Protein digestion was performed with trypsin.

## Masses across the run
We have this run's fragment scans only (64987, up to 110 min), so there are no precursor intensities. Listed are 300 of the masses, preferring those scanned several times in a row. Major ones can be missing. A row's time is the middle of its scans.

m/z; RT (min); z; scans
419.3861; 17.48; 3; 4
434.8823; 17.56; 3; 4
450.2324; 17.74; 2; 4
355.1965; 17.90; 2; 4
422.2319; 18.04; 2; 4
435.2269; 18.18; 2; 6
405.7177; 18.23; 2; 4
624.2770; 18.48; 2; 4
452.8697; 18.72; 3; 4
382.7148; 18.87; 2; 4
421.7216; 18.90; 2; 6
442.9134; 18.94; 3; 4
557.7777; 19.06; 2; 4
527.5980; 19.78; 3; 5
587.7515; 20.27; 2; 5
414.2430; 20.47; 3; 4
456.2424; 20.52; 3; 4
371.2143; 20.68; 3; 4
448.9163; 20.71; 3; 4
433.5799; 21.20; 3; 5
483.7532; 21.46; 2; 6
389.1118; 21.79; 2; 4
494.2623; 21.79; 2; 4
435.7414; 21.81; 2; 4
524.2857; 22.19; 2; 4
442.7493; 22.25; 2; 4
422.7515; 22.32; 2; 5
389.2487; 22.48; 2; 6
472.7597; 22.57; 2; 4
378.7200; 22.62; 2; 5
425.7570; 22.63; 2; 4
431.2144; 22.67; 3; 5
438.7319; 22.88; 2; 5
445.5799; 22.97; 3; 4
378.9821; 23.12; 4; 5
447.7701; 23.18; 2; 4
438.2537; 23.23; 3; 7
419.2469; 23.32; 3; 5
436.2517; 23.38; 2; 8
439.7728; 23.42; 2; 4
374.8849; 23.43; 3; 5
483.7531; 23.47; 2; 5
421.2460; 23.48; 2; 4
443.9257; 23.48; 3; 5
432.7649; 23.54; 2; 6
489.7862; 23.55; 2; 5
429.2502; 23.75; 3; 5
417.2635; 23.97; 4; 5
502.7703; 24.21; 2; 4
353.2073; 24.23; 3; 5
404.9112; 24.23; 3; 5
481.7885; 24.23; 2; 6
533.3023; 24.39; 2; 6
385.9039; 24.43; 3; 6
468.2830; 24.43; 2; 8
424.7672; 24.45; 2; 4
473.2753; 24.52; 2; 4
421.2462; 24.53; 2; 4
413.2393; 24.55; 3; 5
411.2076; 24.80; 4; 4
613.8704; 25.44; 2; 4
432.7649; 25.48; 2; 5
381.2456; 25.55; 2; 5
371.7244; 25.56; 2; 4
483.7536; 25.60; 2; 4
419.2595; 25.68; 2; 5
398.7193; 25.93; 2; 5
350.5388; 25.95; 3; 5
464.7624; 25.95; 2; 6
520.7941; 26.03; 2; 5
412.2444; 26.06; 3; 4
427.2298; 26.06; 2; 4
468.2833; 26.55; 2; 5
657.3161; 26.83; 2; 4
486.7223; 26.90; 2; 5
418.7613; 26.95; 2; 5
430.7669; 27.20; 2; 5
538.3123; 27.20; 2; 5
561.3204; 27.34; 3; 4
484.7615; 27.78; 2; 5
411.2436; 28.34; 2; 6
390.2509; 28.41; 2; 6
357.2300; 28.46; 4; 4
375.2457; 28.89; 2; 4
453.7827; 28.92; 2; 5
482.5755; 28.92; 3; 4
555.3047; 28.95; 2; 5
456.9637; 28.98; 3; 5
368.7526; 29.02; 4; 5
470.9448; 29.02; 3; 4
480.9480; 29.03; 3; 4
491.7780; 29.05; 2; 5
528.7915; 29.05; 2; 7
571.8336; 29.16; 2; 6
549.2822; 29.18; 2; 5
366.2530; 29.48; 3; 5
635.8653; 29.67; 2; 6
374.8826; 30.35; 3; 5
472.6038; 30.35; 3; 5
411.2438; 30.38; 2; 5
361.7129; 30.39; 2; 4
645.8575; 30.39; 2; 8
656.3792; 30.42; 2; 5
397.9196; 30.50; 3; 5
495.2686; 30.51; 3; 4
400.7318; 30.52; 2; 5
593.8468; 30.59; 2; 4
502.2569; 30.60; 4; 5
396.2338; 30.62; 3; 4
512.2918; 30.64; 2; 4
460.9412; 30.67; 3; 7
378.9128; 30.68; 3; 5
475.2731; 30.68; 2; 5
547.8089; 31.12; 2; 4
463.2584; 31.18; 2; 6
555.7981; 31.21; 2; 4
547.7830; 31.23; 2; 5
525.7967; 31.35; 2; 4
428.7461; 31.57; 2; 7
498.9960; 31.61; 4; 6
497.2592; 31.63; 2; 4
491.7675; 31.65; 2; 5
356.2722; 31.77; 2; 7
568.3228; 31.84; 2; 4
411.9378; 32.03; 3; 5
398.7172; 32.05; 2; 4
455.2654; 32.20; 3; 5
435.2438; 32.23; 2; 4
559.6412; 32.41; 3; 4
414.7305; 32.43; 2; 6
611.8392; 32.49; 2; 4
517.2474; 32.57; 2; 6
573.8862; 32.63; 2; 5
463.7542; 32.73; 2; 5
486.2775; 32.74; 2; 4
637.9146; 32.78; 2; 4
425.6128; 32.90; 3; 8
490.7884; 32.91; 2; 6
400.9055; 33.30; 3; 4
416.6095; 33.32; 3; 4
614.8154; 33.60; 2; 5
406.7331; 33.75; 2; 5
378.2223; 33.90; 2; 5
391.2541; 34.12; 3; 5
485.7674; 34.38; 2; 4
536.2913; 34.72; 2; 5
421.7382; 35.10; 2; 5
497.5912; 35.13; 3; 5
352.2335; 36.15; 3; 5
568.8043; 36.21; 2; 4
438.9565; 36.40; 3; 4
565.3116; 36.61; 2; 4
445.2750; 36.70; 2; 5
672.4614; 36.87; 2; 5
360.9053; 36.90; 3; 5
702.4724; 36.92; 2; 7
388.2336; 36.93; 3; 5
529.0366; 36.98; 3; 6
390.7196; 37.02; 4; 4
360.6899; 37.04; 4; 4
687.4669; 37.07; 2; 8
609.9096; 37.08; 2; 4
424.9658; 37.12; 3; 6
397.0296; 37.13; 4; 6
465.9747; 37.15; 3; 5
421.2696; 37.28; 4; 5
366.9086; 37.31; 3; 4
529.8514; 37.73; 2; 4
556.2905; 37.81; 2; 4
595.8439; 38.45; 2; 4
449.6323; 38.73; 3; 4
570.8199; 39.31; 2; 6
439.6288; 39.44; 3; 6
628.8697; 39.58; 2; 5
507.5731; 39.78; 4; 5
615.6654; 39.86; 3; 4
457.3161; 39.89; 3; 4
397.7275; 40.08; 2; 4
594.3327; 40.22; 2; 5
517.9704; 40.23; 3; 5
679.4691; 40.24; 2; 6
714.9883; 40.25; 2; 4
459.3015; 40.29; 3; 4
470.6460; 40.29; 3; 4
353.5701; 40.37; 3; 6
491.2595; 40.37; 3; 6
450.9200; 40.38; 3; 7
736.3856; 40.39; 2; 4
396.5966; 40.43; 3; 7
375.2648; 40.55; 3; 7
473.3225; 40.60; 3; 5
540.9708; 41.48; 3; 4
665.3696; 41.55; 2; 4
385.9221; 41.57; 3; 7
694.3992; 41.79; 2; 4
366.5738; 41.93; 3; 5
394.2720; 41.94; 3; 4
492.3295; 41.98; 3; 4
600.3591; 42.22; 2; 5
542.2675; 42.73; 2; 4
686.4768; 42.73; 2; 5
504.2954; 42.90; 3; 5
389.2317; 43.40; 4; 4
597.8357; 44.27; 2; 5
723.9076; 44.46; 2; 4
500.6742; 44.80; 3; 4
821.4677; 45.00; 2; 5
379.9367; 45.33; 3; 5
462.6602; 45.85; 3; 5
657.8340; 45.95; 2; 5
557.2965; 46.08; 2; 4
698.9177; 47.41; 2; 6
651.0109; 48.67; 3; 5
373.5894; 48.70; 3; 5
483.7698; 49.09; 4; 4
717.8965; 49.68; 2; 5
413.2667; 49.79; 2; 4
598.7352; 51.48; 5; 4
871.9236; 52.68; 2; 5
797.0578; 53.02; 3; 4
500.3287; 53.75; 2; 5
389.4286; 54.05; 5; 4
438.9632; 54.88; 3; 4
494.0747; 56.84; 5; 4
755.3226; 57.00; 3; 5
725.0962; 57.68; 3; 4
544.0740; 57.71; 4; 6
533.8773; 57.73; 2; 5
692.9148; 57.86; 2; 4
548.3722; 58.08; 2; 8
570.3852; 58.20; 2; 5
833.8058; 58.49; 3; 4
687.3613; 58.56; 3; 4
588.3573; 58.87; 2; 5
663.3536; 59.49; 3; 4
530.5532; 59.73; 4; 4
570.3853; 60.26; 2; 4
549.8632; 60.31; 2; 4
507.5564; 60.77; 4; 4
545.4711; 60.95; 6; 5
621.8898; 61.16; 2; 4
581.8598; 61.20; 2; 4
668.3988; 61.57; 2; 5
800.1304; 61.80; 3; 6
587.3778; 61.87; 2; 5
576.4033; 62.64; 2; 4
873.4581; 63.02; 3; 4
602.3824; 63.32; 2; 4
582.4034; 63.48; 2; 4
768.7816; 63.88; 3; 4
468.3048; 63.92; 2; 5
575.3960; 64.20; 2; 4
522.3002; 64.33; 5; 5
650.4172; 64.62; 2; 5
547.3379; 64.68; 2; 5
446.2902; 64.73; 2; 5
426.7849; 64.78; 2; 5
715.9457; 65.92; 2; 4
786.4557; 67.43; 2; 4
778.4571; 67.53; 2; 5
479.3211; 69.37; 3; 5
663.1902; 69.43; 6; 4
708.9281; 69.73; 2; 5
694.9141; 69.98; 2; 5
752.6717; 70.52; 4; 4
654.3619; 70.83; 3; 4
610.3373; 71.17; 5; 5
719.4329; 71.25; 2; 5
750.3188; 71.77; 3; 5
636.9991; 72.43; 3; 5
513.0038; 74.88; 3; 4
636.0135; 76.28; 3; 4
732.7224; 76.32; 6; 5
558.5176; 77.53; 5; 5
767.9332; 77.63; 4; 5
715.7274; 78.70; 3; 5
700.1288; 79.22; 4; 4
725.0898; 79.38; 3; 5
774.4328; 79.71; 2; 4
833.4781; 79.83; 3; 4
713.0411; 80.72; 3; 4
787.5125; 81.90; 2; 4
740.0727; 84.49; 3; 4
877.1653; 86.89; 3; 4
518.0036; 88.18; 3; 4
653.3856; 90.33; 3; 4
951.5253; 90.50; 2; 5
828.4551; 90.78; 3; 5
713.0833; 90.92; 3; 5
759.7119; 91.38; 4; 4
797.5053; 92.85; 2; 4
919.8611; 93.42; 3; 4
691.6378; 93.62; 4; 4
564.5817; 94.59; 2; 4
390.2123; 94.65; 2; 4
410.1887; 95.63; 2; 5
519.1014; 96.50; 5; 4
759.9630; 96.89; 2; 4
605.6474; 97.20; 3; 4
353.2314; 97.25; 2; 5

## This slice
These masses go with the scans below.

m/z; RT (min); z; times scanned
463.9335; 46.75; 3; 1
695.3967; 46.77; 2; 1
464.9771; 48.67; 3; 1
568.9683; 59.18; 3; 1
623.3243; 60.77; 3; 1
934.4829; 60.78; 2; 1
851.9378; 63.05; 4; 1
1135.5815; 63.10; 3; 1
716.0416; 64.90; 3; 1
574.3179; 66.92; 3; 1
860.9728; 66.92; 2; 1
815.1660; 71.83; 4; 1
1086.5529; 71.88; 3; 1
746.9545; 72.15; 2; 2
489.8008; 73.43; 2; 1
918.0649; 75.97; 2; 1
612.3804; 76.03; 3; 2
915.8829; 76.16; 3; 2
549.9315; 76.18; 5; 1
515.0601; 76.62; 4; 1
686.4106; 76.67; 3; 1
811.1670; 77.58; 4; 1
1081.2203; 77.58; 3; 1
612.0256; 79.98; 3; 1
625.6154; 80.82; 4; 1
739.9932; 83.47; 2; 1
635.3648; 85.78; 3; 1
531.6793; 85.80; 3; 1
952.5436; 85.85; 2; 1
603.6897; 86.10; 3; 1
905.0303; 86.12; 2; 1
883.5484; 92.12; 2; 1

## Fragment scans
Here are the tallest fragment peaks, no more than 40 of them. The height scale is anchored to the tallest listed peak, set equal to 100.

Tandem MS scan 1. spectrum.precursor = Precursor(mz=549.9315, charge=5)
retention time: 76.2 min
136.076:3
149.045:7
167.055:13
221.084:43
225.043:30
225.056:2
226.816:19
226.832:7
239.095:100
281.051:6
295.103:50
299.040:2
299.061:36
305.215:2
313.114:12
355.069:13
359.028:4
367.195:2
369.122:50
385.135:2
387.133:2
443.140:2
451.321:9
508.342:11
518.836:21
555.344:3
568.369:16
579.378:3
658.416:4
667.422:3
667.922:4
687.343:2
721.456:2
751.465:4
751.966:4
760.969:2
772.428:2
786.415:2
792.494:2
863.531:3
Explained peaks: {"y1 +K[TMTpro]": 451.321, "y2 +G": 508.342, "y3 +A": 579.378, "b4++": 518.836, "b5++ +V": 568.369, "b7++ +PT": 667.422, "b7-H2O++": 658.416, "b9-H2O++": 751.465, "immonium Y": 136.076, "tag ion": 305.215, "b7++ isotope": 667.922, "b9-H2O++ isotope": 751.966}
Rank 1: [TMTpro]-IK[TMTpro]ADVPTVSLVGYTNAGK[TMTpro]
How sure: 0.90
Probable co-eluting peptide: [TMTpro]-LFVGAAVGVGPDSR, charge 3, m/z 550.32; its peaks: y7 687.343, b4 721.456, y8 786.415, b5 792.494, b6 863.531

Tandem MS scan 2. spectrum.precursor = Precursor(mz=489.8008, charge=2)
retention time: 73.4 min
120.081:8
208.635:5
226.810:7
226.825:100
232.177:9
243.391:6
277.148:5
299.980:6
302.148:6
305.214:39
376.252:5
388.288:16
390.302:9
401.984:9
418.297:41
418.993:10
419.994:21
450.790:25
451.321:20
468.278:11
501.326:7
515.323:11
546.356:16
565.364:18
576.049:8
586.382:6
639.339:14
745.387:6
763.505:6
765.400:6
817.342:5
Explained peaks: none
Rank 1: unknown

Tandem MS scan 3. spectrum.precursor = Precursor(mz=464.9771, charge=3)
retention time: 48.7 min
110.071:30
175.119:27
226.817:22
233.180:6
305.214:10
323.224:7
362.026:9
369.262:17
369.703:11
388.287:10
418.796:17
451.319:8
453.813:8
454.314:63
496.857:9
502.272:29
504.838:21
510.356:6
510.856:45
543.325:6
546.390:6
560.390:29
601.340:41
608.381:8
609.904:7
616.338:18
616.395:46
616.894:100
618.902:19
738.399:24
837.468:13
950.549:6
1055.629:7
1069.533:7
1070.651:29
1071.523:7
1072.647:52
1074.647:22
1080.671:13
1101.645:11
Explained peaks: {"y1 +R": 175.119, "y5": 543.325, "b1++ +[TMTpro]-K[TMTpro]": 369.262, "b3++ +IG": 454.314, "b4++ +T": 504.838, "b6++ +PL": 609.904, "tag ion": 305.214}
Rank 1: [TMTpro]-K[TMTpro]IGTPLR
How sure: 0.75

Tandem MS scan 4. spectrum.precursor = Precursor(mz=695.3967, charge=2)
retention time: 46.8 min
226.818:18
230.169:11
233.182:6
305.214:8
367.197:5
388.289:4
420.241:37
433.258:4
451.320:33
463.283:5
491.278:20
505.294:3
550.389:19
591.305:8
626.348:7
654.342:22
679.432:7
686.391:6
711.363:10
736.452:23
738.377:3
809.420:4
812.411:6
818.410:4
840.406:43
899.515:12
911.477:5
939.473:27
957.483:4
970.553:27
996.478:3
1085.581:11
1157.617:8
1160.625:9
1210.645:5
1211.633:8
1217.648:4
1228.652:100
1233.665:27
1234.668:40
Explained peaks: {"y1 +K[TMTpro]": 451.320, "y2 +V": 550.389, "y3 +E": 679.432, "y4 +G": 736.452, "y5 +Y": 899.515, "y6 +A": 970.553, "b1 +[TMTpro]-D": 420.241, "b2 +A": 491.278, "b3 +Y": 654.342, "b4 +G": 711.363, "b5 +E": 840.406, "b6 +V": 939.473, "a2": 463.283, "a3": 626.348, "a5": 812.411, "a6": 911.477, "parent-H2O++": 686.391, "tag ion": 305.214}
Rank 1: [TMTpro]-DAYGEVK[TMTpro]
How sure: 0.99

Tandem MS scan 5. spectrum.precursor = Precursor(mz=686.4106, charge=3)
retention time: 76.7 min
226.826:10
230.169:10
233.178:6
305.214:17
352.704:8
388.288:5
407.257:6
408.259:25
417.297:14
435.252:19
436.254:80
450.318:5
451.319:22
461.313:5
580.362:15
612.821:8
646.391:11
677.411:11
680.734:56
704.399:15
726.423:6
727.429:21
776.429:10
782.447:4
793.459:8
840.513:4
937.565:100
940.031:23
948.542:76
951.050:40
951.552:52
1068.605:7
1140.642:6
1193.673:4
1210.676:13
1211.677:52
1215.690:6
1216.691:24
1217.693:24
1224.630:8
Explained peaks: {"y4++": 417.297, "y8++": 677.411, "b1 +[TMTpro]-R": 461.313, "b3 +QD": 704.399, "b3++": 352.704, "b7": 1224.630, "b7++": 612.821, "y9-NH3++": 726.423, "parent-NH3+++": 680.734, "tag ion": 305.214}
Rank 1: [TMTpro]-RQDMIFEILK[TMTpro]R
How sure: 0.90

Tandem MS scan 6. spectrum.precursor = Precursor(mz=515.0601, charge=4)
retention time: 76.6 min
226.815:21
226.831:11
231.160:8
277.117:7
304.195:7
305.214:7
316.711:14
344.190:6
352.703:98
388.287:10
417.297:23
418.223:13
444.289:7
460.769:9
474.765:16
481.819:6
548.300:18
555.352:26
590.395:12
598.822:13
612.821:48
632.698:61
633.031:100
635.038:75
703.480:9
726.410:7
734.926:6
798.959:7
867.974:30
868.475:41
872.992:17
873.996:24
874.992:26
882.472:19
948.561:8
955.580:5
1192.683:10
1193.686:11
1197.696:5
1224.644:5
The same neutral mass as scan 5, at another charge and at about the same time. Recurring here: that scan's b3++, b7, b7++ and y4++.
Explained peaks: {"y4++": 417.297, "y5++ +E": 481.819, "y6++ +F": 555.352, "y9++ +DMI": 734.926, "y10++ +Q": 798.959, "b1++ +[TMTpro]-R": 231.160, "b3++ +QD": 352.703, "b4++ +M": 418.223, "b5++ +I": 474.765, "b6++ +F": 548.300, "b7 +E": 1224.644, "b7++": 612.821, "y2-NH3": 590.395, "y3-NH3": 703.480, "y9-NH3++": 726.410, "b3-NH3++": 344.190, "tag ion": 305.214}
Rank 1: [TMTpro]-RQDMIFEILK[TMTpro]R
How sure: 0.99

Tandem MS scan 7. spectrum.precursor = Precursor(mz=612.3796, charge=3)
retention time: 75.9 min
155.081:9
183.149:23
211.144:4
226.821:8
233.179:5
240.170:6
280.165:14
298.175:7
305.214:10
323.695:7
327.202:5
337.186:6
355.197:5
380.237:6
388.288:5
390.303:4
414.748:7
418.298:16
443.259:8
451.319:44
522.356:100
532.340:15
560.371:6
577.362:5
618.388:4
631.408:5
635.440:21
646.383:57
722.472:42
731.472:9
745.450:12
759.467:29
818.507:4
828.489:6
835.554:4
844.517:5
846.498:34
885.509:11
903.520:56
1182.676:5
Explained peaks: {"y1 +K[TMTpro]": 451.319, "y2 +A": 522.356, "y3 +I": 635.440, "y4 +S": 722.472, "y5 +I": 835.554, "b1 +[TMTpro]-L": 418.298, "b2 +N": 532.340, "b3 +N": 646.383, "b4 +L": 759.467, "b5 +S": 846.498, "b6 +G": 903.520, "b5-H2O": 828.489, "b6-H2O": 885.509, "b9-H2O": 1182.676, "a1": 390.303, "a3": 618.388, "a4": 731.472, "a5": 818.507, "GP internal": 155.081, "PI-CO internal": 183.149, "PI internal": 211.144, "PIS-H2O internal": 280.165, "PIS internal": 298.175, "LSGP internal": 355.197, "tag ion": 305.214}
Rank 1: [TMTpro]-LNNLSGPISIAK[TMTpro]
How sure: 0.99

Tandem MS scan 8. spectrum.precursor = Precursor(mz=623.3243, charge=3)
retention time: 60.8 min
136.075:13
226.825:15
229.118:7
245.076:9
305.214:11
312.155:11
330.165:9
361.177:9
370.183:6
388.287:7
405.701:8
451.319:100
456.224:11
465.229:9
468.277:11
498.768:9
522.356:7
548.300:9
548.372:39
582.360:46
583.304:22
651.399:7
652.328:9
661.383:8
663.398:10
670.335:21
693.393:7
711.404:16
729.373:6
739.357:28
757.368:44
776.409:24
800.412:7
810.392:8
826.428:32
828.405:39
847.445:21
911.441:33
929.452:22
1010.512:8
Explained peaks: {"y1 +K[TMTpro]": 451.319, "y2 +M": 582.360, "y3 +E": 711.404, "y4 +D": 826.428, "b1 +[TMTpro]-Y": 468.277, "b2 +D": 583.304, "b3 +S": 670.335, "b4 +S": 757.368, "b5 +A": 828.405, "b6 +T": 929.452, "y3-H2O": 693.393, "b3-H2O": 652.328, "b4-H2O": 739.357, "b5-H2O": 810.392, "b6-H2O": 911.441, "a4": 729.373, "a5": 800.412, "LD internal": 229.118, "DE internal": 245.076, "TLD-H2O internal": 312.155, "TLD internal": 330.165, "immonium Y": 136.075, "tag ion": 305.214}
Rank 1: [TMTpro]-YDSSATLDEMK[TMTpro]
How sure: 0.99
Probable co-eluting peptide: [TMTpro]-EGGIDAYPVDPK[TMTpro], charge 3, m/z 623.68; its peaks: b3 548.300, y2 548.372, b4 661.383, y3 663.398, b5 776.409, b6 847.445, b7 1010.512

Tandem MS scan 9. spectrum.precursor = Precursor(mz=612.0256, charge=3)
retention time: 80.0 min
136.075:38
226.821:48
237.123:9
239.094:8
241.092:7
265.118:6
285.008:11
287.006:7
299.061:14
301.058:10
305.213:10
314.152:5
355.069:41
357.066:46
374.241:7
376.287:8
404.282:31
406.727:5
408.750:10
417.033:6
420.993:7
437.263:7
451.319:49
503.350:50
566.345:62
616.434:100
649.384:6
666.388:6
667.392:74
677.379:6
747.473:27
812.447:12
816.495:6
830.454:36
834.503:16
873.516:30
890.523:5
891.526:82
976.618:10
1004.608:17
Explained peaks: {"y1 +K[TMTpro]": 451.319, "y2 +D": 566.345, "y3 +T": 667.392, "y4 +Y": 830.454, "b1 +[TMTpro]-V": 404.282, "b2 +V": 503.350, "b3 +L": 616.434, "b4 +M": 747.473, "b5 +S": 834.503, "b6 +G": 891.526, "b7 +I": 1004.608, "y3-H2O": 649.384, "y4-H2O": 812.447, "y4-H2O++": 406.727, "b5-H2O": 816.495, "b6-H2O": 873.516, "a1": 376.287, "a7": 976.618, "YT-CO internal": 237.123, "YT internal": 265.118, "immonium Y": 136.075, "tag ion": 305.213}
Rank 1: [TMTpro]-VVLMSGIYTDK[TMTpro]
How sure: 0.99

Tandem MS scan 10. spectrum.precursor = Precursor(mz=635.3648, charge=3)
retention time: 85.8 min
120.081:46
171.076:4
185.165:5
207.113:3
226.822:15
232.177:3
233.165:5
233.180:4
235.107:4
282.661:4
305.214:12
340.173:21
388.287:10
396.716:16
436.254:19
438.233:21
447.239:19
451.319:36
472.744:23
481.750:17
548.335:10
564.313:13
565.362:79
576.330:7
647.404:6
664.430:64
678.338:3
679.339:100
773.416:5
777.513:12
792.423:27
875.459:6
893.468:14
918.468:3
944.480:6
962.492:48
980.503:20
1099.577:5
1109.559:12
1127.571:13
Explained peaks: {"y1 +K[TMTpro]": 451.319, "y2 +N": 565.362, "y3 +V": 664.430, "y4 +I": 777.513, "b1 +[TMTpro]-M": 436.254, "b2 +Q": 564.313, "b3 +D": 679.339, "b4 +L": 792.423, "b5 +T": 893.468, "b6 +S": 980.503, "b7 +F": 1127.571, "y2-NH3": 548.335, "y3-NH3": 647.404, "b5-H2O": 875.459, "b6-H2O": 962.492, "b7-H2O": 1109.559, "a7": 1099.577, "SF-CO internal": 207.113, "SF internal": 235.107, "immonium F": 120.081, "tag ion": 305.214}
Rank 1: [TMTpro]-MQDLTSFIVNK[TMTpro]
How sure: 0.99

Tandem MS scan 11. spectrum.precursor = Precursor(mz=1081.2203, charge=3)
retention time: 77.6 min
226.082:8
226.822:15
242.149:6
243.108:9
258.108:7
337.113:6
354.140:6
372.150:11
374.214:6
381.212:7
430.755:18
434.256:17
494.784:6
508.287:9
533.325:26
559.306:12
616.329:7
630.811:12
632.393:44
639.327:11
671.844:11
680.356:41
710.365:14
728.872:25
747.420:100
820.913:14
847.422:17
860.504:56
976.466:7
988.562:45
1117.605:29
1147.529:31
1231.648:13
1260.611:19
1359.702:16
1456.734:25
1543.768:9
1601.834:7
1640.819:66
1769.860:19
Explained peaks: {"y4": 508.287, "y5 +M": 639.327, "y6 +A": 710.365, "y7 +H": 847.422, "y8 +E": 976.466, "y10 +GN": 1147.529, "y11 +L": 1260.611, "y11++": 630.811, "y13 +PV": 1456.734, "y13++": 728.872, "y14 +S": 1543.768, "y15 +P": 1640.819, "y15++": 820.913, "y16 +E": 1769.860, "b1 +[TMTpro]-E": 434.256, "b2 +V": 533.325, "b3 +V": 632.393, "b4 +D": 747.420, "b5 +L": 860.504, "b6 +Q": 988.562, "b7 +E": 1117.605, "b8 +N": 1231.648, "b9 +Q": 1359.702, "b11 +IE": 1601.834, "LQ internal": 242.149, "NQ internal": 243.108, "QE internal": 258.108, "QEN-H2O internal": 354.140, "QEN internal": 372.150, "PSPV internal": 381.212}
Rank 1: [TMTpro]-EVVDLQENQIEPSPVLGNEHAMSFVR
How sure: 0.99

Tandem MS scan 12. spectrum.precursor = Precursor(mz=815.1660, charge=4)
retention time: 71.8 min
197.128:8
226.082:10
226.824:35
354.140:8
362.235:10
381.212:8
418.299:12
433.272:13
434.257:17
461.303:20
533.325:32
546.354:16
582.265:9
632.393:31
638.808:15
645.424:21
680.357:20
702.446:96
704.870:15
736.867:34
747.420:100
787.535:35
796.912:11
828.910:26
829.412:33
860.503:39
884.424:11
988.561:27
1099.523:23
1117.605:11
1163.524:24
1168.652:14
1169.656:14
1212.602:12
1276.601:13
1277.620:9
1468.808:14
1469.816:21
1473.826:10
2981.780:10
Against scan 11, this peptide measures about 16.00 Da heavier. The peaks in common include scan 11's b1, b2, b3, b4, b5, b6 and b7. Moved by the same mass, divided by the ion's charge: scan 11's y10 to 1163.524, y11 to 1276.601, y11++ to 638.808, y13++ to 736.867, y15++ to 828.910.
Explained peaks: {"y10": 1163.524, "y10++": 582.265, "y11 +L": 1276.601, "y11++": 638.808, "y13++ +PV": 736.867, "y15++ +PS": 828.910, "b1 +[TMTpro]-E": 434.257, "b2 +V": 533.325, "b3 +V": 632.393, "b4 +D": 747.420, "b5 +L": 860.503, "b6 +Q": 988.561, "b7 +E": 1117.605, "y10-CH4SO": 1099.523, "y11-CH4SO": 1212.602, "y13-CH4SO++": 704.870, "y15-CH4SO++": 796.912, "y16-H2O++": 884.424, "PV internal": 197.128, "PSPV internal": 381.212, "y15++ isotope": 829.412}
Rank 1: [TMTpro]-EVVDLQENQIEPSPVLGNEHAM[Oxidation]SFVR
How sure: 0.90

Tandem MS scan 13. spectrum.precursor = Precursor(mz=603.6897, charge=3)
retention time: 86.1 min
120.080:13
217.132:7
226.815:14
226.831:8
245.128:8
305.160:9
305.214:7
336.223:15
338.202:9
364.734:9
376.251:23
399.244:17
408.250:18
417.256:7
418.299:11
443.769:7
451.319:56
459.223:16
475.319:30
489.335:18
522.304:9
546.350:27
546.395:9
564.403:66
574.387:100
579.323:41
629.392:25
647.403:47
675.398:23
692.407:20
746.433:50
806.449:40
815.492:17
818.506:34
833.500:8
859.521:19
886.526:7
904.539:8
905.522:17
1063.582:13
Explained peaks: {"y4": 522.304, "y5 +G": 579.323, "y6 +I": 692.407, "y7 +N": 806.449, "y8 +V": 905.522, "y10 +SA": 1063.582, "b1 +[TMTpro]-A": 376.251, "b2 +I": 489.335, "b3 +G": 546.350, "b4 +T": 647.403, "b6 +VS": 833.500, "b7 +A": 904.539, "y2-NH3": 305.160, "b4-H2O": 629.392, "b6-H2O": 815.492, "b7-H2O": 886.526, "immonium F": 120.080, "tag ion": 305.214}
Rank 1: [TMTpro]-AIGTVSAVNIGSIFR
How sure: 0.99

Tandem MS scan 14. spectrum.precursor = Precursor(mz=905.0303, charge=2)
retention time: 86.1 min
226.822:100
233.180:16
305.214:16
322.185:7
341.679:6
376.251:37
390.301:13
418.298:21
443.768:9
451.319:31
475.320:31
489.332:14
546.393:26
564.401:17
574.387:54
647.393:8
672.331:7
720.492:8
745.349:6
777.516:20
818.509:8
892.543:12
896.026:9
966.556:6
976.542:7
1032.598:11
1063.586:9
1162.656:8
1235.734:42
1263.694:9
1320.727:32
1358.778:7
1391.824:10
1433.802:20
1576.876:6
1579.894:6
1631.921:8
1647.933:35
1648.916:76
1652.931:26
Same neutral mass as scan 13, in a different charge state and at about the same time. The peaks in common include that scan's b1, b2, b4 and y10.
Explained peaks: {"y2 +FR": 322.185, "y9": 976.542, "y10 +S": 1063.586, "y11 +V": 1162.656, "y12 +T": 1263.694, "y13 +G": 1320.727, "y14 +I": 1433.802, "b1 +[TMTpro]-A": 376.251, "b2 +I": 489.332, "b4 +GT": 647.393, "parent-H2O++": 896.026, "tag ion": 305.214}
Rank 1: [TMTpro]-AIGTVSAVNIGSIFR
How sure: 0.99
Probable co-eluting peptide: [TMTpro]-IGVPFVDGGVIK[TMTpro], charge 2, m/z 905.06; its peaks: y1 451.319, b2 475.320, y2 564.401, b3 574.387, y4 720.492, y5 777.516, b5 818.509, b7 1032.598

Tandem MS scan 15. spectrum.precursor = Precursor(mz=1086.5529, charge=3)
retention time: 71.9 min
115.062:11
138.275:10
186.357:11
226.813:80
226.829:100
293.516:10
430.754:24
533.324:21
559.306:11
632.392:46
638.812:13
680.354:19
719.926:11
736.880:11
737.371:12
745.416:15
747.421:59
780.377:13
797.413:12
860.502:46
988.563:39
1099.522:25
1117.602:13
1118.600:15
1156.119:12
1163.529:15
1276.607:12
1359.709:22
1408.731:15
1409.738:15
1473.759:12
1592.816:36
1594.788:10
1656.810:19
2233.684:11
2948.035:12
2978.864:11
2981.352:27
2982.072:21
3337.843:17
Same neutral mass as scan 12, in a different charge state and at about the same time. Shared peaks include scan 12's b3, b4, b5, b6, b7, y10, y11 and y11++.
Explained peaks: {"y10": 1163.529, "y11 +L": 1276.607, "y11++": 638.812, "y14++ +SPV": 780.377, "y15 +P": 1656.810, "b2 +[TMTpro]-EV": 533.324, "b3 +V": 632.392, "b4 +D": 747.421, "b5 +L": 860.502, "b6 +Q": 988.563, "b7 +E": 1117.602, "b9 +NQ": 1359.709, "y10-CH4SO": 1099.522, "y13-CH4SO": 1408.731, "y15-CH4SO": 1592.816, "b7 isotope": 1118.600, "y13-CH4SO isotope": 1409.738}
Rank 1: [TMTpro]-EVVDLQENQIEPSPVLGNEHAM[Oxidation]SFVR
How sure: 0.90

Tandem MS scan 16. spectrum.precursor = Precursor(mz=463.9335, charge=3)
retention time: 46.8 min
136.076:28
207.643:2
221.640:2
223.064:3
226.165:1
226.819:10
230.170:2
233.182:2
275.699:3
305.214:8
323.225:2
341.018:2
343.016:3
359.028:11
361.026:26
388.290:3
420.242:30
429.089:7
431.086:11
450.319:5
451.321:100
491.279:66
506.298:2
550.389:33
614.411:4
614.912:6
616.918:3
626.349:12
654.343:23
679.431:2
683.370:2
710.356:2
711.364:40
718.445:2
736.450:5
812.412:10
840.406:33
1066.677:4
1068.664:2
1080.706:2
Same neutral mass as scan 4, in a different charge state and at about the same time. Shared peaks include that scan's b2, b3, b4, b5, y1, y2, y3 and y4.
Explained peaks: {"y1 +K[TMTpro]": 451.321, "y1++": 226.165, "y2 +V": 550.389, "y2++": 275.699, "y3 +E": 679.431, "y4 +G": 736.450, "b1 +[TMTpro]-D": 420.242, "b2 +A": 491.279, "b3 +Y": 654.343, "b4 +G": 711.364, "b5 +E": 840.406, "y4-H2O": 718.445, "a3": 626.349, "a4": 683.370, "a5": 812.412, "immonium Y": 136.076, "tag ion": 305.214}
Rank 1: [TMTpro]-DAYGEVK[TMTpro]
How sure: 0.99

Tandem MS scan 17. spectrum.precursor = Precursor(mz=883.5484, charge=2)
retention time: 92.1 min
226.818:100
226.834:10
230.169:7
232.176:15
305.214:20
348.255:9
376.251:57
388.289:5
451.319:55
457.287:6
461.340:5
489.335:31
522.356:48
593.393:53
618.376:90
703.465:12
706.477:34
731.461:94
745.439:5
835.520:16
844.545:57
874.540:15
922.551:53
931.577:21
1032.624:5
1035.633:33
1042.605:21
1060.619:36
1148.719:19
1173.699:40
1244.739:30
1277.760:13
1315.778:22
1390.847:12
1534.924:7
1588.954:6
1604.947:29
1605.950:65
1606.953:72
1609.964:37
Explained peaks: {"y1 +K[TMTpro]": 451.319, "y2 +A": 522.356, "y3 +A": 593.393, "y4 +L": 706.477, "y5 +E": 835.520, "y6 +S": 922.551, "y7 +I": 1035.633, "y8 +I": 1148.719, "y9 +E": 1277.760, "y10 +L": 1390.847, "b1 +[TMTpro]-A": 376.251, "b2 +L": 489.335, "b3 +E": 618.376, "b4 +I": 731.461, "b5 +I": 844.545, "b6 +S": 931.577, "b7 +E": 1060.619, "b8 +L": 1173.699, "b9 +A": 1244.739, "b10 +A": 1315.778, "b7-H2O": 1042.605, "a1": 348.255, "a2": 461.340, "a4": 703.465, "a7": 1032.624, "parent-H2O++": 874.540, "tag ion": 305.214}
Rank 1: [TMTpro]-ALEIISELAAK[TMTpro]
How sure: 0.99

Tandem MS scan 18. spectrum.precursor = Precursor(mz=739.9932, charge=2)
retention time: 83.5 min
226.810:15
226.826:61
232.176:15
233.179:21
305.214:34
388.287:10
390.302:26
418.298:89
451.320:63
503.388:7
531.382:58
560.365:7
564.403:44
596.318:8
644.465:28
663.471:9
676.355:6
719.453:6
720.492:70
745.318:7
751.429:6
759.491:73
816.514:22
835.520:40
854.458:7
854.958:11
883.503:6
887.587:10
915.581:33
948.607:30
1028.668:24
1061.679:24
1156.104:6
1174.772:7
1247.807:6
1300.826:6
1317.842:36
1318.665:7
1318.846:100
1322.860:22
Explained peaks: {"y1 +K[TMTpro]": 451.320, "y2 +L": 564.403, "y3 +V": 663.471, "y4 +G": 720.492, "y5 +D": 835.520, "y6 +I": 948.607, "y7 +I": 1061.679, "b1 +[TMTpro]-L": 418.298, "b2 +I": 531.382, "b3 +I": 644.465, "b4 +D": 759.491, "b5 +G": 816.514, "b6 +V": 915.581, "b7 +L": 1028.668, "a1": 390.302, "a2": 503.388, "a6": 887.587, "tag ion": 305.214}
Rank 1: [TMTpro]-LIIDGVLK[TMTpro]
How sure: 0.99

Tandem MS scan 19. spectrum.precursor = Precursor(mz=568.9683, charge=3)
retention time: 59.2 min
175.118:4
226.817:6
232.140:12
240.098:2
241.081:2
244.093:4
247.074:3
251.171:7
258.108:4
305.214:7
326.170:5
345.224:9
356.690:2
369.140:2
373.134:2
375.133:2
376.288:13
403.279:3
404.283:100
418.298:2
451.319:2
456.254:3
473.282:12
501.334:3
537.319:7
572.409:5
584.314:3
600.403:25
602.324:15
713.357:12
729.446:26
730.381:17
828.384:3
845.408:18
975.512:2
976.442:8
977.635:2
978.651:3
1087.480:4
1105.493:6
Explained peaks: {"y1 +R": 175.118, "y2 +G": 232.140, "y3 +I": 345.224, "y4 +Q": 473.282, "y5 +E": 602.324, "y6 +Q": 730.381, "y7 +D": 845.408, "y8 +M": 976.442, "y9 +E": 1105.493, "b1 +[TMTpro]-V": 404.283, "b2 +P": 501.334, "b3 +V": 600.403, "b4 +E": 729.446, "b6 +MD": 975.512, "y4-NH3": 456.254, "y5-H2O": 584.314, "y6-NH3": 713.357, "y6-H2O++": 356.690, "y7-NH3": 828.384, "y9-H2O": 1087.480, "a1": 376.288, "a3": 572.409, "QE-H2O internal": 240.098, "DQ internal": 244.093, "MD internal": 247.074, "QE internal": 258.108, "PVE internal": 326.170, "DQE internal": 373.134, "MDQ internal": 375.133, "tag ion": 305.214}
Rank 1: [TMTpro]-VPVEMDQEQIGR
How sure: 0.99

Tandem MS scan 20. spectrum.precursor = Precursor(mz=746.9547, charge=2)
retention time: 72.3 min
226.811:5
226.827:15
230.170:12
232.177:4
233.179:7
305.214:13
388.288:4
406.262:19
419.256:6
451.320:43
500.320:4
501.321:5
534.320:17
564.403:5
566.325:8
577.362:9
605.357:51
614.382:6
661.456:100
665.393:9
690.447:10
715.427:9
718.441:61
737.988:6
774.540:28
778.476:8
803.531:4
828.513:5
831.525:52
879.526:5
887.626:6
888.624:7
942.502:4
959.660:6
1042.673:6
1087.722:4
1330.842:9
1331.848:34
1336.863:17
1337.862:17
Explained peaks: {"y1 +K[TMTpro]": 451.320, "y2 +Y": 614.382, "y3 +T": 715.427, "y4 +L": 828.513, "b1 +[TMTpro]-N": 419.256, "b2 +F": 566.325, "b3 +V": 665.393, "b4 +L": 778.476, "b5 +T": 879.526, "tag ion": 305.214}
Rank 1: [TMTpro]-NFVLTYK[TMTpro]
How sure: 0.99
Probable co-eluting peptide: [TMTpro]-TQAILPLK[TMTpro], charge 2, m/z 746.49; its peaks: b2 534.320, y2 564.403, b3 605.357, y3 661.456, b4 718.441, y4 774.540, b5 831.525, y5 887.626

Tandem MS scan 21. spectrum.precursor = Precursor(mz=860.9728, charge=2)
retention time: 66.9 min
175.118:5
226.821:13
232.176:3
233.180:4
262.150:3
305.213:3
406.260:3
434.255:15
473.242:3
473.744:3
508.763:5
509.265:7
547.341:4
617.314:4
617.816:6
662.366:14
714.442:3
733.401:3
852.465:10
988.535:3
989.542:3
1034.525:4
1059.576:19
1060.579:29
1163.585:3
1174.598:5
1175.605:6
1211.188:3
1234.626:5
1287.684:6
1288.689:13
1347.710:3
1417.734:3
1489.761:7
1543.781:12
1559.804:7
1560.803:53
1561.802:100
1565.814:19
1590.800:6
Explained peaks: {"y1 +R": 175.118, "y2 +S": 262.150, "y9": 988.535, "y10 +A": 1059.576, "y11 +D": 1174.598, "y12 +L": 1287.684, "b1 +[TMTpro]-E": 434.255, "b2 +L": 547.341, "b3 +D": 662.366, "b4 +A": 733.401, "b7 +ETA": 1034.525, "a1": 406.260, "tag ion": 305.213, "y9 isotope": 989.542, "y11 isotope": 1175.605}
Rank 1: [TMTpro]-ELDAETAQAIISR
How sure: 0.99

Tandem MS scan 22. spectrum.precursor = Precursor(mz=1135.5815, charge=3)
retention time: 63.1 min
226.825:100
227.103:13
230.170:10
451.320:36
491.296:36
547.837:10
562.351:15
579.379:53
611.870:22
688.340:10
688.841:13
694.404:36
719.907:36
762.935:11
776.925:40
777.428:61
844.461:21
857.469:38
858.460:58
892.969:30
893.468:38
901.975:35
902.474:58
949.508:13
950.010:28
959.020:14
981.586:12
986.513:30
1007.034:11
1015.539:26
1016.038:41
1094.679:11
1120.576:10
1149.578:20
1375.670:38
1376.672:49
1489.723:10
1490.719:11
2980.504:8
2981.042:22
Explained peaks: {"y1 +K[TMTpro]": 451.320, "y2 +Q": 579.379, "y3 +D": 694.404, "y4 +Y": 857.469, "y5 +E": 986.513, "y6 +Y": 1149.578, "y8 +PE": 1375.670, "y8++": 688.340, "y9 +N": 1489.723, "b3 +[TMTpro]-K[TMTpro]ED": 981.586, "b3++": 491.296, "b4 +I": 1094.679, "b4++": 547.837, "b5++ +Q": 611.870, "b7++ +TD": 719.907, "b8++ +N": 776.925, "b9++ +Y": 858.460, "b10++ +S": 901.975, "b12++ +LN": 1015.539, "y2-NH3": 562.351, "b10-H2O++": 892.969, "b10-NH3++": 893.468, "b11-H2O++": 949.508, "b11-NH3++": 950.010, "b12-NH3++": 1007.034, "PE internal": 227.103, "y8++ isotope": 688.841, "b8++ isotope": 777.428, "b10++ isotope": 902.474, "b12++ isotope": 1016.038, "y8 isotope": 1376.672, "y9 isotope": 1490.719}
Rank 1: [TMTpro]-K[TMTpro]EDIQTDNYSLNPEYEYDQK[TMTpro]
How sure: 0.99

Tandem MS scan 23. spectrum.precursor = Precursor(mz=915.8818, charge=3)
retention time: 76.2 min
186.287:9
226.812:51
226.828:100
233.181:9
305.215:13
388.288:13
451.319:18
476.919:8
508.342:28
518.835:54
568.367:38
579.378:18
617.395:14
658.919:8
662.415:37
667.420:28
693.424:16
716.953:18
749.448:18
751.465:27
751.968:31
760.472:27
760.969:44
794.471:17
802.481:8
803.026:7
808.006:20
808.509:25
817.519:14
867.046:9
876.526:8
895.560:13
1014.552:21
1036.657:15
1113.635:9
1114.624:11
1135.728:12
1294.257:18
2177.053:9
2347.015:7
The same neutral mass as scan 1, in a different charge state and at about the same time. Shared peaks include that scan's b4++, b5++, b7++, y1, y2 and y3.
Explained peaks: {"y1 +K[TMTpro]": 451.319, "y2 +G": 508.342, "y3 +A": 579.378, "y4 +N": 693.424, "y5 +T": 794.471, "y7 +GY": 1014.552, "y8 +V": 1113.635, "b4": 1036.657, "b4++": 518.835, "b5 +V": 1135.728, "b5++": 568.367, "b7++ +PT": 667.420, "b8++ +V": 716.953, "b9++ +S": 760.472, "b9-H2O++": 751.465, "b9-NH3++": 751.968, "b10-H2O++": 808.006, "b10-NH3++": 808.509, "tag ion": 305.215, "b9++ isotope": 760.969}
Rank 1: [TMTpro]-IK[TMTpro]ADVPTVSLVGYTNAGK[TMTpro]
How sure: 0.99

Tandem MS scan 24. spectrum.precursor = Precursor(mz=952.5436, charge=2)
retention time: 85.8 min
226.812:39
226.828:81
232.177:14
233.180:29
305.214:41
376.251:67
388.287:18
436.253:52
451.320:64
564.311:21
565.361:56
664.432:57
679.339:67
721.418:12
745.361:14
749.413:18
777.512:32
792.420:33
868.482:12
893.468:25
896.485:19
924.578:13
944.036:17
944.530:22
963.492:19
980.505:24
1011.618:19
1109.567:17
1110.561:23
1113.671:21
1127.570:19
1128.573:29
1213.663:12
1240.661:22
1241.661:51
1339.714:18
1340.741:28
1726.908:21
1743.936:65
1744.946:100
The same neutral mass as scan 10, at another charge and at about the same time. The peaks in common include scan 10's b4, b5, b6, b7, y1, y2, y3 and y4.
Explained peaks: {"y1 +K[TMTpro]": 451.320, "y2 +N": 565.361, "y3 +V": 664.432, "y4 +I": 777.512, "y5 +F": 924.578, "y6 +S": 1011.618, "b1 +[TMTpro]-M": 436.253, "b2 +Q": 564.311, "b3 +D": 679.339, "b4 +L": 792.420, "b5 +T": 893.468, "b6 +S": 980.505, "b7 +F": 1127.570, "b8 +I": 1240.661, "b9 +V": 1339.714, "b7-H2O": 1109.567, "b7-NH3": 1110.561, "parent-NH3++": 944.036, "tag ion": 305.214, "parent-NH3++ isotope": 944.530}
Rank 1: [TMTpro]-MQDLTSFIVNK[TMTpro]
How sure: 0.99

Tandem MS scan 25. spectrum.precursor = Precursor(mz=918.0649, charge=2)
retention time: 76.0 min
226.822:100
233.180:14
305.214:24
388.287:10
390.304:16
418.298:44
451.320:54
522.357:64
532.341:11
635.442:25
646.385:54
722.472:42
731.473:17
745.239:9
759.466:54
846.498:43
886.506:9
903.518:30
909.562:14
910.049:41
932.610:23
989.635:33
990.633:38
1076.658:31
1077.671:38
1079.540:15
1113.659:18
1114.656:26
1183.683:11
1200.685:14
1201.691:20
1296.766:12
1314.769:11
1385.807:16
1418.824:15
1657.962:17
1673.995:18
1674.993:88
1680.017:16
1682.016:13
The same neutral mass as scan 7, in a different charge state and at about the same time. The peaks in common include scan 7's b3, b4, b5, b6, y1, y2, y3 and y4.
Explained peaks: {"y1 +K[TMTpro]": 451.320, "y2 +A": 522.357, "y3 +I": 635.442, "y4 +S": 722.472, "y6 +PI": 932.610, "y7 +G": 989.635, "y8 +S": 1076.658, "b1 +[TMTpro]-L": 418.298, "b2 +N": 532.341, "b3 +N": 646.385, "b4 +L": 759.466, "b5 +S": 846.498, "b6 +G": 903.518, "b8 +PI": 1113.659, "b9 +S": 1200.685, "a1": 390.304, "a4": 731.473, "parent-NH3++": 909.562, "tag ion": 305.214, "y7 isotope": 990.633, "y8 isotope": 1077.671, "b9 isotope": 1201.691}
Rank 1: [TMTpro]-LNNLSGPISIAK[TMTpro]
How sure: 0.99

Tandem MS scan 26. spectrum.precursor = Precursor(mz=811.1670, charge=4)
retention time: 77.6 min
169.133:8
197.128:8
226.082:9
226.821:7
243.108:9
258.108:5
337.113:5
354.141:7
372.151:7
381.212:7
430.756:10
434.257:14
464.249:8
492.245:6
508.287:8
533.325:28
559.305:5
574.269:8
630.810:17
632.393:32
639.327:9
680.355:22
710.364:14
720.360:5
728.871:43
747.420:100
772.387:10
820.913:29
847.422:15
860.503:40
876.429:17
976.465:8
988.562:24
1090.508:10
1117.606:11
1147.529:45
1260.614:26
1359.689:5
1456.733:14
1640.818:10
The same neutral mass as scan 11, at another charge and at about the same time. Recurring here: that scan's y8, y10, y11, y11++, y13, y13++, y15 and y15++.
Explained peaks: {"y4": 508.287, "y5 +M": 639.327, "y6 +A": 710.364, "y7 +H": 847.422, "y8 +E": 976.465, "y9 +N": 1090.508, "y10 +G": 1147.529, "y10++": 574.269, "y11 +L": 1260.614, "y11++": 630.810, "y13 +PV": 1456.733, "y13++": 728.871, "y14++ +S": 772.387, "y15 +P": 1640.818, "y15++": 820.913, "b1 +[TMTpro]-E": 434.257, "b2 +V": 533.325, "b3 +V": 632.393, "b4 +D": 747.420, "b5 +L": 860.503, "b6 +Q": 988.562, "b7 +E": 1117.606, "y13-NH3++": 720.360, "y16-H2O++": 876.429, "PV-CO internal": 169.133, "PV internal": 197.128, "NQ internal": 243.108, "QE internal": 258.108, "QEN-H2O internal": 354.141, "QEN internal": 372.151, "PSPV internal": 381.212}
Rank 1: [TMTpro]-EVVDLQENQIEPSPVLGNEHAMSFVR
How sure: 0.99

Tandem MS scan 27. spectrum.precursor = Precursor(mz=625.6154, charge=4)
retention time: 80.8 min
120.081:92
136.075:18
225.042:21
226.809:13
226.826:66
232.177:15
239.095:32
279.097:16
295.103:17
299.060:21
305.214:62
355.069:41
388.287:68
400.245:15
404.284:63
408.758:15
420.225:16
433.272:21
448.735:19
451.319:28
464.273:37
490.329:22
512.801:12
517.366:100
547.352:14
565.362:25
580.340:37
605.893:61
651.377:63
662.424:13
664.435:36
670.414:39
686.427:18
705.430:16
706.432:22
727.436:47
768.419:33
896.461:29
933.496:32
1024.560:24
Explained peaks: {"y5": 933.496, "b1 +[TMTpro]-V": 404.284, "b2 +I": 517.366, "b3 +F": 664.435, "b5++ +NK[TMTpro]": 605.893, "b6++ +E": 670.414, "b7++ +N": 727.436, "GK[TMTpro]YD internal": 768.419, "immonium F": 120.081, "immonium Y": 136.075, "tag ion": 305.214}
Rank 1: [TMTpro]-VIFNK[TMTpro]ENIGK[TMTpro]YDF
How sure: 0.99

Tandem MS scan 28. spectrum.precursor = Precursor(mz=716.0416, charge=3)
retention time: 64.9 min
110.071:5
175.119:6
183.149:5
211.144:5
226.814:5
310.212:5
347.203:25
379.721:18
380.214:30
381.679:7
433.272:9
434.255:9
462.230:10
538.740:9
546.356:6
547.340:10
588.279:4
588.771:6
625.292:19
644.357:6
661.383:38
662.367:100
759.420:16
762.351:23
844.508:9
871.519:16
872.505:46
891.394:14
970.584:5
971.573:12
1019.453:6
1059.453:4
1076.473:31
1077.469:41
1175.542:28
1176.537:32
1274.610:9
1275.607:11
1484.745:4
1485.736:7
Explained peaks: {"y1 +R": 175.119, "y3 +TA": 347.203, "y4 +D": 462.230, "y5 +Y": 625.292, "y6 +H": 762.351, "y6++": 381.679, "y7 +E": 891.394, "y8 +Q": 1019.453, "y9 +G": 1076.473, "y9++": 538.740, "y10 +V": 1175.542, "y10++": 588.279, "y11 +V": 1274.610, "y13 +PL": 1484.745, "b1 +[TMTpro]-Q[Deamidated]": 434.255, "b2 +L": 547.340, "b3 +D": 662.367, "b4 +P": 759.420, "b5 +L": 872.505, "b6 +V": 971.573, "y9-NH3": 1059.453, "b3-H2O": 644.357, "a5": 844.508, "PL-CO internal": 183.149, "PL internal": 211.144, "PLV internal": 310.212, "immonium H": 110.071, "y9 isotope": 1077.469, "y10 isotope": 1176.537, "y11 isotope": 1275.607, "y13 isotope": 1485.736}
Rank 1: [TMTpro]-Q[Deamidated]LDPLVVGQEHYDTAR
How sure: 0.95

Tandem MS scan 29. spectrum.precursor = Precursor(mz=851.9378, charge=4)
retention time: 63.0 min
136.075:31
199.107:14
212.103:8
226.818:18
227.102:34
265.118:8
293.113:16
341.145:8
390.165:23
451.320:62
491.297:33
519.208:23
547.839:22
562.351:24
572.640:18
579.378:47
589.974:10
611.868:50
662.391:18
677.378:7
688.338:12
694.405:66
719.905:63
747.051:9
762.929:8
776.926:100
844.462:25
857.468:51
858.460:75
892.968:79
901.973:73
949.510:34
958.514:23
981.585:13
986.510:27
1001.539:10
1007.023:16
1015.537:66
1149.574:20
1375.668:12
Same neutral mass as scan 22, in a different charge state and at about the same time. Recurring here: scan 22's y1, y2, y3, y4, y5, y6, y8 and y8++.
Explained peaks: {"y1 +K[TMTpro]": 451.320, "y2 +Q": 579.378, "y3 +D": 694.405, "y4 +Y": 857.468, "y5 +E": 986.510, "y6 +Y": 1149.574, "y8 +PE": 1375.668, "y8++": 688.338, "b3 +[TMTpro]-K[TMTpro]ED": 981.585, "b3++": 491.297, "b4++ +I": 547.839, "b5++ +Q": 611.868, "b6++ +T": 662.391, "b7++ +D": 719.905, "b8++ +N": 776.926, "b9++ +Y": 858.460, "b10++ +S": 901.973, "b11++ +L": 958.514, "b12++ +N": 1015.537, "y2-NH3": 562.351, "y3-NH3": 677.378, "b10-H2O++": 892.968, "b11-H2O++": 949.510, "b12-NH3++": 1007.023, "PE-CO internal": 199.107, "NP internal": 212.103, "PE internal": 227.102, "EY-CO internal": 265.118, "EY internal": 293.113, "NPE internal": 341.145, "PEY internal": 390.165, "PEYE internal": 519.208, "immonium Y": 136.075}
Rank 1: [TMTpro]-K[TMTpro]EDIQTDNYSLNPEYEYDQK[TMTpro]
How sure: 0.99

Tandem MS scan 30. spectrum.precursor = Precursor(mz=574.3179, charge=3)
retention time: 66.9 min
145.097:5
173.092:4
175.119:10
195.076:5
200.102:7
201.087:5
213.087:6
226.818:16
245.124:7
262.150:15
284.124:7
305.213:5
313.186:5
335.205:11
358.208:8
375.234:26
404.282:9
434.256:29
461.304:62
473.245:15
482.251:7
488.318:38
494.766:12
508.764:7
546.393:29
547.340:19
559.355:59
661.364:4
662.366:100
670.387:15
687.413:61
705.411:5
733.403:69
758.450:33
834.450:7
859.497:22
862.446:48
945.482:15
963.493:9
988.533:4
Same neutral mass as scan 21, in a different charge state and at about the same time. The peaks in common include that scan's b1, b2, b3, b4, y1, y2 and y9.
Explained peaks: {"y1 +R": 175.119, "y2 +S": 262.150, "y3 +I": 375.234, "y4 +I": 488.318, "y5 +A": 559.355, "y6 +Q": 687.413, "y7 +A": 758.450, "y8 +T": 859.497, "y9 +E": 988.533, "b1 +[TMTpro]-E": 434.256, "b2 +L": 547.340, "b3 +D": 662.366, "b4 +A": 733.403, "b5 +E": 862.446, "b6 +T": 963.493, "y2-NH3": 245.124, "y3-NH3": 358.208, "y6-NH3": 670.387, "y6-H2O++": 335.205, "b6-H2O": 945.482, "a4": 705.411, "a5": 834.450, "TA-CO internal": 145.097, "TA internal": 173.092, "AQ internal": 200.102, "AE internal": 201.087, "QAI internal": 313.186, "tag ion": 305.213}
Rank 1: [TMTpro]-ELDAETAQAIISR
How sure: 0.99

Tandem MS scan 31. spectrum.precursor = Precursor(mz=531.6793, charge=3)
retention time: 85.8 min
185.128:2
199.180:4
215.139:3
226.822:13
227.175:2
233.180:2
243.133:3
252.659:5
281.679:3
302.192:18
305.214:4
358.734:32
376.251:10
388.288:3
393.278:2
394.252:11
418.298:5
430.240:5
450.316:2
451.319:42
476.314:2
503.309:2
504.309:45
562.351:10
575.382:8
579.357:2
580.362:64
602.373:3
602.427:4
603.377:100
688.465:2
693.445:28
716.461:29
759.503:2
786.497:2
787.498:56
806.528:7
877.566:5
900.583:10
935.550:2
Explained peaks: {"y1 +K[TMTpro]": 451.319, "y2 +E": 580.362, "y3 +L": 693.445, "y4 +L": 806.528, "y5 +A": 877.566, "b1 +[TMTpro]-A": 376.251, "b2 +Q": 504.309, "b3 +V": 603.377, "b4 +L": 716.461, "b5 +A": 787.498, "b6 +L": 900.583, "y2-H2O": 562.351, "y2-H2O++": 281.679, "a2": 476.314, "a3": 575.382, "a4": 688.465, "a5": 759.503, "LA internal": 185.128, "LL-CO internal": 199.180, "LE-CO internal": 215.139, "LL internal": 227.175, "LE internal": 243.133, "tag ion": 305.214}
Rank 1: [TMTpro]-AQVLALLEK[TMTpro]
How sure: 0.99

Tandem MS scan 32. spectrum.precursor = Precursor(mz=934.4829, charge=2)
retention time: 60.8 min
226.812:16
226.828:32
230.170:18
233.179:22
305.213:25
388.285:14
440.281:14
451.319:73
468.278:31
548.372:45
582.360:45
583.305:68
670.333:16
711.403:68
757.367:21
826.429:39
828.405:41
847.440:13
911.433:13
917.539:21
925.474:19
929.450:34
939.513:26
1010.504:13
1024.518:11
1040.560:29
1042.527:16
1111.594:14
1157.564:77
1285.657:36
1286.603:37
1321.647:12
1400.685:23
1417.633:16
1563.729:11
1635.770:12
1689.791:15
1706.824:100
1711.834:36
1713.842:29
Same neutral mass as scan 8, at another charge and at about the same time. Shared peaks include that scan's b3, b4, b5, b6, y1, y2, y3 and y4.
Explained peaks: {"y1 +K[TMTpro]": 451.319, "y2 +M": 582.360, "y3 +E": 711.403, "y4 +D": 826.429, "y5 +L": 939.513, "y6 +T": 1040.560, "y7 +A": 1111.594, "y9 +SS": 1285.657, "y10 +D": 1400.685, "b1 +[TMTpro]-Y": 468.278, "b2 +D": 583.305, "b3 +S": 670.333, "b4 +S": 757.367, "b5 +A": 828.405, "b6 +T": 929.450, "b7 +L": 1042.527, "b8 +D": 1157.564, "b9 +E": 1286.603, "b10 +M": 1417.633, "b6-H2O": 911.433, "b7-H2O": 1024.518, "a1": 440.281, "parent-H2O++": 925.474, "tag ion": 305.213}
Rank 1: [TMTpro]-YDSSATLDEMK[TMTpro]
How sure: 0.99

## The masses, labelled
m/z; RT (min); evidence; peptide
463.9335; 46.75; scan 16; [TMTpro]-DAYGEVK[TMTpro]
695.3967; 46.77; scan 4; [TMTpro]-DAYGEVK[TMTpro]
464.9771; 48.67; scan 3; [TMTpro]-K[TMTpro]IGTPLR (uncertain)
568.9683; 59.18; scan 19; [TMTpro]-VPVEMDQEQIGR
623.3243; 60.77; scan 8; [TMTpro]-YDSSATLDEMK[TMTpro]
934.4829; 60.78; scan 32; [TMTpro]-YDSSATLDEMK[TMTpro]
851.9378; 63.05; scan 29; [TMTpro]-K[TMTpro]EDIQTDNYSLNPEYEYDQK[TMTpro]
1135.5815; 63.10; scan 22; [TMTpro]-K[TMTpro]EDIQTDNYSLNPEYEYDQK[TMTpro]
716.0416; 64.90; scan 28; [TMTpro]-Q[Deamidated]LDPLVVGQEHYDTAR
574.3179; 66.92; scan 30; [TMTpro]-ELDAETAQAIISR
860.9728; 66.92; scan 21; [TMTpro]-ELDAETAQAIISR
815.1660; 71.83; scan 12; [TMTpro]-EVVDLQENQIEPSPVLGNEHAM[Oxidation]SFVR
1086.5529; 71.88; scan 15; [TMTpro]-EVVDLQENQIEPSPVLGNEHAM[Oxidation]SFVR
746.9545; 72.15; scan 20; [TMTpro]-NFVLTYK[TMTpro]
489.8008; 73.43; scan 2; unassigned
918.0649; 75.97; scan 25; [TMTpro]-LNNLSGPISIAK[TMTpro]
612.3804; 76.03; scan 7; [TMTpro]-LNNLSGPISIAK[TMTpro]
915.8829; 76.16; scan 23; [TMTpro]-IK[TMTpro]ADVPTVSLVGYTNAGK[TMTpro]
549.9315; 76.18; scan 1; [TMTpro]-IK[TMTpro]ADVPTVSLVGYTNAGK[TMTpro]
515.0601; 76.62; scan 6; [TMTpro]-RQDMIFEILK[TMTpro]R
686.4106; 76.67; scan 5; [TMTpro]-RQDMIFEILK[TMTpro]R
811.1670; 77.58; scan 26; [TMTpro]-EVVDLQENQIEPSPVLGNEHAMSFVR
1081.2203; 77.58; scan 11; [TMTpro]-EVVDLQENQIEPSPVLGNEHAMSFVR
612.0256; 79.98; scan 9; [TMTpro]-VVLMSGIYTDK[TMTpro]
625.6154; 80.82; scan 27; [TMTpro]-VIFNK[TMTpro]ENIGK[TMTpro]YDF
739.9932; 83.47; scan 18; [TMTpro]-LIIDGVLK[TMTpro]
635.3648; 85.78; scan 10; [TMTpro]-MQDLTSFIVNK[TMTpro]
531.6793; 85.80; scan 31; [TMTpro]-AQVLALLEK[TMTpro]
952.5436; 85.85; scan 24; [TMTpro]-MQDLTSFIVNK[TMTpro]
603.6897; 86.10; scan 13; [TMTpro]-AIGTVSAVNIGSIFR
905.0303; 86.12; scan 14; [TMTpro]-AIGTVSAVNIGSIFR
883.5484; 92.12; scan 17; [TMTpro]-ALEIISELAAK[TMTpro]